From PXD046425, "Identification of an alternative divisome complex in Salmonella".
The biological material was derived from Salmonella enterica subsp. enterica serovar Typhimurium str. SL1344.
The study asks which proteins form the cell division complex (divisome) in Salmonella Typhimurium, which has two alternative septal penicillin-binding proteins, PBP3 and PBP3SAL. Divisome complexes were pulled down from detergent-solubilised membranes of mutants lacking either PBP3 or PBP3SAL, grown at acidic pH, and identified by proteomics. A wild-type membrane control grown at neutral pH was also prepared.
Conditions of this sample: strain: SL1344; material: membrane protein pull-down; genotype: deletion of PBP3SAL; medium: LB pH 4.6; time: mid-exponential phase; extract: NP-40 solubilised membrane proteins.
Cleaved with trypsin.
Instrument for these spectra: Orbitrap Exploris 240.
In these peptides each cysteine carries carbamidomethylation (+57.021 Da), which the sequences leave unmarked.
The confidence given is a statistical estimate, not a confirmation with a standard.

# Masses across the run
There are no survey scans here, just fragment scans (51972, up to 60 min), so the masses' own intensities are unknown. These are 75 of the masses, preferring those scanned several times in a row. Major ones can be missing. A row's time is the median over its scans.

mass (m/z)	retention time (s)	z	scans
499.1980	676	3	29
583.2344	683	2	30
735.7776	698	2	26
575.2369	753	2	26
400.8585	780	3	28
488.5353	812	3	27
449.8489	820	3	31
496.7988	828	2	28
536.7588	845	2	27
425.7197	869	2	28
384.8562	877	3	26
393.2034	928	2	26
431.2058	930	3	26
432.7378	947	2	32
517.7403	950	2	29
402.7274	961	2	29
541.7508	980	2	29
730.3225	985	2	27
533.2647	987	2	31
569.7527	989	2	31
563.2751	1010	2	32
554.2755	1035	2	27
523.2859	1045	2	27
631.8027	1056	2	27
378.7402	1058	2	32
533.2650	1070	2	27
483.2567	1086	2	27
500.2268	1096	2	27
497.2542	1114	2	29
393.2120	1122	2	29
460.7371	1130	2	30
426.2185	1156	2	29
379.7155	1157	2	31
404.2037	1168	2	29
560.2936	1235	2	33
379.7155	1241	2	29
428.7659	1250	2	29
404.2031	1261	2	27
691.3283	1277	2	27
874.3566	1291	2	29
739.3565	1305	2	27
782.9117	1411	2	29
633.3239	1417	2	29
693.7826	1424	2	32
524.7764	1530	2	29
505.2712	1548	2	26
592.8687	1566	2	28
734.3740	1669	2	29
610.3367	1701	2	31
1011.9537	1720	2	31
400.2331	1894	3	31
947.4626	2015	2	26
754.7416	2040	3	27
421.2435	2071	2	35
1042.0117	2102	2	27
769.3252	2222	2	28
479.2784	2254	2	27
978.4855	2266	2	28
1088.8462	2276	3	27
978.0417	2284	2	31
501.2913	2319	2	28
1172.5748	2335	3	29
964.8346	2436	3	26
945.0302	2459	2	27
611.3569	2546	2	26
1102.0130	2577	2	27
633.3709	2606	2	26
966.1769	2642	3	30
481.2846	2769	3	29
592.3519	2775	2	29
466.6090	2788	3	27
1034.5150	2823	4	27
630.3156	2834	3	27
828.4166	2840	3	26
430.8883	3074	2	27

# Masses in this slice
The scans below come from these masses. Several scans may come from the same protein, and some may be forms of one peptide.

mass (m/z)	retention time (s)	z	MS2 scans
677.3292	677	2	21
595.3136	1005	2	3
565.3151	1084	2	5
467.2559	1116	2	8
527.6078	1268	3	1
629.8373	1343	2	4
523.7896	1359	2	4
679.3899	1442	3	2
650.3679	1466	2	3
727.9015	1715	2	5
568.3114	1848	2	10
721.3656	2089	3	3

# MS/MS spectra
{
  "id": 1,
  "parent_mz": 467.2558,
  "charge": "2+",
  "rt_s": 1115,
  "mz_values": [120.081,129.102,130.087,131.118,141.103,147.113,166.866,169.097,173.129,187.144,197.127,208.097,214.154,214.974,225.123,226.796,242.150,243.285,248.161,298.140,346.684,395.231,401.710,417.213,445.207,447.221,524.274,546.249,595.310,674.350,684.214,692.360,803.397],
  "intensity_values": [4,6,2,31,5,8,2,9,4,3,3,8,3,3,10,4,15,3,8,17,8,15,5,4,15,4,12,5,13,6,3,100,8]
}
Annotated peaks: 120.081 [immonium F], 129.102 [y1-H2O], 130.087 [y1-NH3], 141.103 [internal-PA-CO], 147.113 [y1], 169.097 [internal-PA], 214.154 [a2], 225.123 [b2-NH3], 242.150 [b2], 248.161 [y2], 298.140 [internal-PAE], 346.684 [y6 2+], 395.231 [y3], 401.710 [y7-H2O 2+], 445.207 [internal-PAEF], 524.274 [y4], 595.310 [y5], 674.350 [y6-H2O], 692.360 [y6], 803.397 [y7-NH3]
Top hit: IQPAEFTK
Reliability: 0.99
From: Probable peptidoglycan glycosyltransferase FtsW (ftsW, A0A718NBA5)

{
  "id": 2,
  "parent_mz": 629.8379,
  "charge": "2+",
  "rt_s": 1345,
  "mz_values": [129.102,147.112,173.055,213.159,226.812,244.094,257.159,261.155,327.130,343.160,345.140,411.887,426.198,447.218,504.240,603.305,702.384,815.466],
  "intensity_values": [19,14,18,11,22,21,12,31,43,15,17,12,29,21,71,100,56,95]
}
Annotated peaks: 129.102 [y1-H2O], 147.112 [y1], 173.055 [b2], 213.159 [internal-VL], 244.094 [b3], 261.155 [y2], 327.130 [b4-H2O], 343.160 [internal-VGAD], 345.140 [b4], 426.198 [b5-H2O], 447.218 [y4], 504.240 [y5], 603.305 [y6], 702.384 [y7], 815.466 [y8]
Top hit: GDATVLVVGADNK
Reliability: 0.99
From: Multidrug efflux RND transporter periplasmic adaptor subunit AcrA (G1W59_17875, A0A718UW00)

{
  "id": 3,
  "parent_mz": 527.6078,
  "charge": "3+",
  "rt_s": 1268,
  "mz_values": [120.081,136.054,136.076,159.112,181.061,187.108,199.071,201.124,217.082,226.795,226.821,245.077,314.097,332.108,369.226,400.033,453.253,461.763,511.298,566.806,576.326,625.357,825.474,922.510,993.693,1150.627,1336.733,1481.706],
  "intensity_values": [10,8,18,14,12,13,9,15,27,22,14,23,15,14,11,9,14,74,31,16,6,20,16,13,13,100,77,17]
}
Annotated peaks: 159.112 [internal-SV-CO], 187.108 [internal-SV], 217.082 [a2], 245.077 [b2], 314.097 [b3-H2O], 332.108 [b3], 369.226 [y3], 453.253 [y9-NH3 2+], 461.763 [y9 2+], 511.298 [y10 2+], 566.806 [y11-H2O 2+], 625.357 [y12 2+], 825.474 [y8], 922.510 [y9], 1150.627 [y11], 1336.733 [y13]
Top hit: DESVEVPSVGGRPPR
Reliability: 0.99
From: Cell division protein FtsA (ftsA, A0A0H3N7Z5)

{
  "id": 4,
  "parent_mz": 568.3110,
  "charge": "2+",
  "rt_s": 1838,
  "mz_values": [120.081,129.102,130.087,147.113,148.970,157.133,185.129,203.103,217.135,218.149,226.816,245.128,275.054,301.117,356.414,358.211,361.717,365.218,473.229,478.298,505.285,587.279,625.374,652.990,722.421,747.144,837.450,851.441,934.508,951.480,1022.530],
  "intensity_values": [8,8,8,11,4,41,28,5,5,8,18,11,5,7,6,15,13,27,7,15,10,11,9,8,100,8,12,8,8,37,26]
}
Annotated peaks: 120.081 [immonium F], 129.102 [y1-H2O], 130.087 [y1-NH3], 147.113 [y1], 157.133 [a2], 185.129 [b2], 217.135 [internal-PF-CO], 218.149 [y2], 245.128 [internal-PF], 358.211 [internal-PFL], 361.717 [y6 2+], 365.218 [y3], 478.298 [y4], 625.374 [y5], 722.421 [y6], 837.450 [y7], 951.480 [y8], 1022.530 [y9]
Top hit: LANDPFLFAK
Reliability: 0.99
From: Probable peptidoglycan glycosyltransferase FtsW (ftsW, A0A718NBA5)

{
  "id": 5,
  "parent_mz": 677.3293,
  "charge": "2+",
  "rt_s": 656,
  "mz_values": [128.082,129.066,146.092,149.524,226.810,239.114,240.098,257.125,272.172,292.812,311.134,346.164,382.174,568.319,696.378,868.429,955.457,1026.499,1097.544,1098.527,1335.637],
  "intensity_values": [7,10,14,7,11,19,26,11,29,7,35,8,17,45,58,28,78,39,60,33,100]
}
Annotated peaks: 239.114 [b2-H2O], 240.098 [b2-NH3], 257.125 [b2], 272.172 [y2], 311.134 [b3-NH3], 382.174 [b4-NH3], 568.319 [y5], 696.378 [y6], 868.429 [y8], 955.457 [y9], 1026.499 [y10], 1097.544 [y11]
Top hit: QQAASGDQPAQPR
Reliability: 0.99
From: Multidrug efflux RND transporter periplasmic adaptor subunit AcrA (G1W59_17875, A0A718UW00)

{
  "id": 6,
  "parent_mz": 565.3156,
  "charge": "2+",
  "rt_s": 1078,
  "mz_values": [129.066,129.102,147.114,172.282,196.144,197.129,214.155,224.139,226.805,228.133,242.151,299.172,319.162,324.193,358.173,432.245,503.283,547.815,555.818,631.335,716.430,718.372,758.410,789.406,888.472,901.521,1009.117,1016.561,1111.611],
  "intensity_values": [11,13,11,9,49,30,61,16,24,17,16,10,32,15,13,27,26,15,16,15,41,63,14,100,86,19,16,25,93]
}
Annotated peaks: 129.102 [y1-H2O], 147.114 [y1], 214.155 [a2], 224.139 [b2-H2O], 242.151 [b2], 319.162 [y3], 324.193 [b3-NH3], 358.173 [internal-ASQA], 432.245 [y4], 503.283 [y5], 631.335 [y6], 718.372 [y7], 789.406 [y8], 888.472 [y9]
Top hit: QIVASQAIGDK
Reliability: 0.99
From: Multidrug efflux RND transporter periplasmic adaptor subunit AcrA (G1W59_17875, A0A718UW00)

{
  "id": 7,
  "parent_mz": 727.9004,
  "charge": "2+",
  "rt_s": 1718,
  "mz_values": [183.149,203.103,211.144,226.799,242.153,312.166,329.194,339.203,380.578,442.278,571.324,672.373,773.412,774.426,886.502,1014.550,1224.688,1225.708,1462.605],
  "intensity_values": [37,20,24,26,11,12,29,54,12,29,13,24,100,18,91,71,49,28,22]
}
Annotated peaks: 183.149 [internal-PL-CO], 203.103 [a2], 211.144 [internal-PL], 312.166 [y3-NH3], 329.194 [y3], 339.203 [internal-PLQ], 442.278 [y4], 571.324 [y5], 672.373 [y6], 773.412 [y7], 886.502 [y8], 1014.550 [y9], 1224.688 [y11]
Top hit: TEPLQITTELPGR
Reliability: 0.99
From: Multidrug efflux RND transporter periplasmic adaptor subunit AcrA (G1W59_17875, A0A718UW00)

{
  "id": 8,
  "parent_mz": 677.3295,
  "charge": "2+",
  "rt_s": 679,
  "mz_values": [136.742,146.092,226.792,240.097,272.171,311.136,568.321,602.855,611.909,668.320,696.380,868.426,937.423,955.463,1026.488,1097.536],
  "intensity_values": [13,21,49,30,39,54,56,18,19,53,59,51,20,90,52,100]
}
Same precursor as scan 5 and at about the same time. Shared peaks include that scan's y2, y5, y6, y8, y9, y10 and y11.
Annotated peaks: 240.097 [b2-NH3], 272.171 [y2], 311.136 [b3-NH3], 568.321 [y5], 668.320 [prec-H2O 2+], 696.380 [y6], 868.426 [y8], 955.463 [y9], 1026.488 [y10], 1097.536 [y11]
Top hit: QQAASGDQPAQPR
Reliability: 0.99
From: Multidrug efflux RND transporter periplasmic adaptor subunit AcrA (G1W59_17875, A0A718UW00)

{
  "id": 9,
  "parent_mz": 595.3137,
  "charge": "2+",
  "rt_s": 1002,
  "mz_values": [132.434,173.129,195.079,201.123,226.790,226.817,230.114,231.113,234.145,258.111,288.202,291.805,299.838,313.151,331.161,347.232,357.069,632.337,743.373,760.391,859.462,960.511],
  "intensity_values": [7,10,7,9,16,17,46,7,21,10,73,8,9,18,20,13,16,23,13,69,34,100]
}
Annotated peaks: 173.129 [internal-TV-CO], 201.123 [internal-TV], 230.114 [b2], 258.111 [internal-AAD], 288.202 [y2], 313.151 [b3-H2O], 331.161 [b3], 632.337 [y6], 743.373 [y7-NH3], 760.391 [y7], 859.462 [y8], 960.511 [y9]
Top hit: TQTVQSAADIR
Reliability: 0.99
From: Thiol:disulfide interchange protein DsbA (dsbA, P0A2H9)

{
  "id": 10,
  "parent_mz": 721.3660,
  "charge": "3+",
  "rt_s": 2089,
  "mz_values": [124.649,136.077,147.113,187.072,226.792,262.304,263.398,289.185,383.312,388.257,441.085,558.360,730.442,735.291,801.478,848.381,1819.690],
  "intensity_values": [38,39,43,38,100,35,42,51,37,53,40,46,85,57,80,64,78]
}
Annotated peaks: 136.077 [immonium Y], 147.113 [y1], 187.072 [internal-AD], 289.185 [y3], 388.257 [y4], 558.360 [y6], 730.442 [y8], 735.291 [b6], 801.478 [y9], 848.381 [b7]
Top hit: QEYDQALADAQQATAAVVAAK
Reliability: 0.90
From: Multidrug efflux RND transporter periplasmic adaptor subunit AcrA (G1W59_17875, A0A718UW00)

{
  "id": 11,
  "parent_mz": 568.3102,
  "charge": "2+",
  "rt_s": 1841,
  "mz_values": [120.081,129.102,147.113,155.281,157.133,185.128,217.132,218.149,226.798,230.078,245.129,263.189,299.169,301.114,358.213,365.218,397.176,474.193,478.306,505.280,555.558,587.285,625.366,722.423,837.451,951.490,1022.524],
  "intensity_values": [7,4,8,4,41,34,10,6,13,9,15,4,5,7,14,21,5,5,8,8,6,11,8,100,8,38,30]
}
The same precursor as scan 4 and at about the same time. The peaks in common include that scan's y2, y3, y4, y5, y6, y7, y8 and y9.
Annotated peaks: 120.081 [immonium F], 129.102 [y1-H2O], 147.113 [y1], 157.133 [a2], 185.128 [b2], 217.132 [internal-PF-CO], 218.149 [y2], 230.078 [internal-ND], 245.129 [internal-PF], 299.169 [b3], 301.114 [internal-AND], 358.213 [internal-PFL], 365.218 [y3], 397.176 [b4-NH3], 478.306 [y4], 505.280 [internal-PFLF], 625.366 [y5], 722.423 [y6], 837.451 [y7], 951.490 [y8], 1022.524 [y9]
Top hit: LANDPFLFAK
Reliability: 0.99
From: Probable peptidoglycan glycosyltransferase FtsW (ftsW, A0A718NBA5)

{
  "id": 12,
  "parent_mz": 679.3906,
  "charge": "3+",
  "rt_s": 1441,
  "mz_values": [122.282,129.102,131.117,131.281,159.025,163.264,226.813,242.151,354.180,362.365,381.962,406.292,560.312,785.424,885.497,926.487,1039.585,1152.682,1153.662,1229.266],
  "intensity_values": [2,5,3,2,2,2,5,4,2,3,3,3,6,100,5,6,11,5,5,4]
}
Annotated peaks: 242.151 [b2], 354.180 [internal-PQQ], 560.312 [y5], 785.424 [y7], 926.487 [b9], 1039.585 [b10], 1152.682 [b11]
Top hit: LQEGTKPTALLVPQQGVTR
Reliability: 0.90
From: Multidrug efflux RND transporter periplasmic adaptor subunit AcrA (G1W59_17875, A0A718UW00)

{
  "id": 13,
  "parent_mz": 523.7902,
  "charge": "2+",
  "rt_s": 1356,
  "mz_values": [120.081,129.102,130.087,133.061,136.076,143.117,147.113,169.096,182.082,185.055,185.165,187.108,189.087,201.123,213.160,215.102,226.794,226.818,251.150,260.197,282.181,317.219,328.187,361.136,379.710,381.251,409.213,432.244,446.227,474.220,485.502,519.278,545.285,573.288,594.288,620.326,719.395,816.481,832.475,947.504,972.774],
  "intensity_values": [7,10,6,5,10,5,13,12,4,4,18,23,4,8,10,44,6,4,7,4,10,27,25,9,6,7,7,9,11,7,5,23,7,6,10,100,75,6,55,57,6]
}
Annotated peaks: 129.102 [y1-H2O], 130.087 [y1-NH3], 147.113 [y1], 185.165 [internal-LV-CO], 187.108 [a2], 189.087 [internal-TS], 201.123 [internal-VT], 213.160 [internal-LV], 215.102 [b2], 260.197 [y2], 317.219 [y3], 328.187 [b3], 361.136 [internal-TSDG], 432.244 [y4], 519.278 [y5], 620.326 [y6], 719.395 [y7], 832.475 [y8], 947.504 [y9]
Top hit: VDLVTSDGIK
Reliability: 0.99
From: Multidrug efflux RND transporter periplasmic adaptor subunit AcrA (G1W59_17875, A0A718UW00)

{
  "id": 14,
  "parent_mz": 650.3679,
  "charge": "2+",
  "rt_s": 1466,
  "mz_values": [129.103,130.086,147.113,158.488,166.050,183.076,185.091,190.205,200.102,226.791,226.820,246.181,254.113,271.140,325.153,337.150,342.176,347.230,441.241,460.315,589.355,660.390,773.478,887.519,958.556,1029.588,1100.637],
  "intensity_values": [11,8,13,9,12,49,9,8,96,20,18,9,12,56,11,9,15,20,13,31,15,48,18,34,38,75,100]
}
Annotated peaks: 129.103 [y1-H2O], 130.086 [y1-NH3], 147.113 [y1], 183.076 [b2-NH3], 200.102 [b2], 246.181 [y2], 254.113 [b3-NH3], 271.140 [b3], 325.153 [b4-NH3], 342.176 [b4], 347.230 [y3], 460.315 [y4], 589.355 [y5], 660.390 [y6], 773.478 [y7], 887.519 [y8], 958.556 [y9], 1029.588 [y10], 1100.637 [y11]
Top hit: AQAAANIAELTVK
Reliability: 0.99
From: Multidrug efflux RND transporter periplasmic adaptor subunit AcrA (G1W59_17875, A0A718UW00)

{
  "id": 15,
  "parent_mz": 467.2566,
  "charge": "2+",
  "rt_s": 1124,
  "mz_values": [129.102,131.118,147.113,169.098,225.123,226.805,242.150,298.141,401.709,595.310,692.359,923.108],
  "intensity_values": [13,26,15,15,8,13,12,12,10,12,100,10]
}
The same precursor as scan 1 and at about the same time. Recurring here: scan 1's b2, y1, y5 and y6.
Annotated peaks: 129.102 [y1-H2O], 147.113 [y1], 169.098 [internal-PA], 225.123 [b2-NH3], 242.150 [b2], 298.141 [internal-PAE], 401.709 [y7-H2O 2+], 595.310 [y5], 692.359 [y6]
Top hit: IQPAEFTK
Reliability: 0.90
From: Probable peptidoglycan glycosyltransferase FtsW (ftsW, A0A718NBA5)

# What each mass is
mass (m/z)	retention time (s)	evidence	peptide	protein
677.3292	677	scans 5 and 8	QQAASGDQPAQPR	Multidrug efflux RND transporter periplasmic adaptor subunit AcrA (A0A718UW00)
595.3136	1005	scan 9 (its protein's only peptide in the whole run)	TQTVQSAADIR	dsbA (rests on one peptide)
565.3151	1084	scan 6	QIVASQAIGDK	Multidrug efflux RND transporter periplasmic adaptor subunit AcrA (A0A718UW00)
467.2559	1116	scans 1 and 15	IQPAEFTK	ftsW
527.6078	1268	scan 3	DESVEVPSVGGRPPR	ftsA
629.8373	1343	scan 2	GDATVLVVGADNK	Multidrug efflux RND transporter periplasmic adaptor subunit AcrA (A0A718UW00)
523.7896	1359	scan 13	VDLVTSDGIK	Multidrug efflux RND transporter periplasmic adaptor subunit AcrA (A0A718UW00)
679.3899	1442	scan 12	LQEGTKPTALLVPQQGVTR	Multidrug efflux RND transporter periplasmic adaptor subunit AcrA (A0A718UW00)
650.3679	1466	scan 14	AQAAANIAELTVK	Multidrug efflux RND transporter periplasmic adaptor subunit AcrA (A0A718UW00)
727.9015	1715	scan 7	TEPLQITTELPGR	Multidrug efflux RND transporter periplasmic adaptor subunit AcrA (A0A718UW00)
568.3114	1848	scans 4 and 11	LANDPFLFAK	ftsW
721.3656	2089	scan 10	QEYDQALADAQQATAAVVAAK	Multidrug efflux RND transporter periplasmic adaptor subunit AcrA (A0A718UW00)

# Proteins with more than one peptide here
- Scans 1, 4, 11 and 15: 2 peptides of Probable peptidoglycan glycosyltransferase FtsW (ftsW, A0A718NBA5). These scans cover residues 74-83 and 146-153 of its 414 residues.
- Scans 2, 5, 6, 7, 8, 10, 12, 13 and 14: 8 peptides of Multidrug efflux RND transporter periplasmic adaptor subunit AcrA (G1W59_17875, A0A718UW00). These scans cover residues 47-59, 115-127, 141-161, 244-253, 297-315, 319-331, 336-346 and 384-396 of its 397 residues.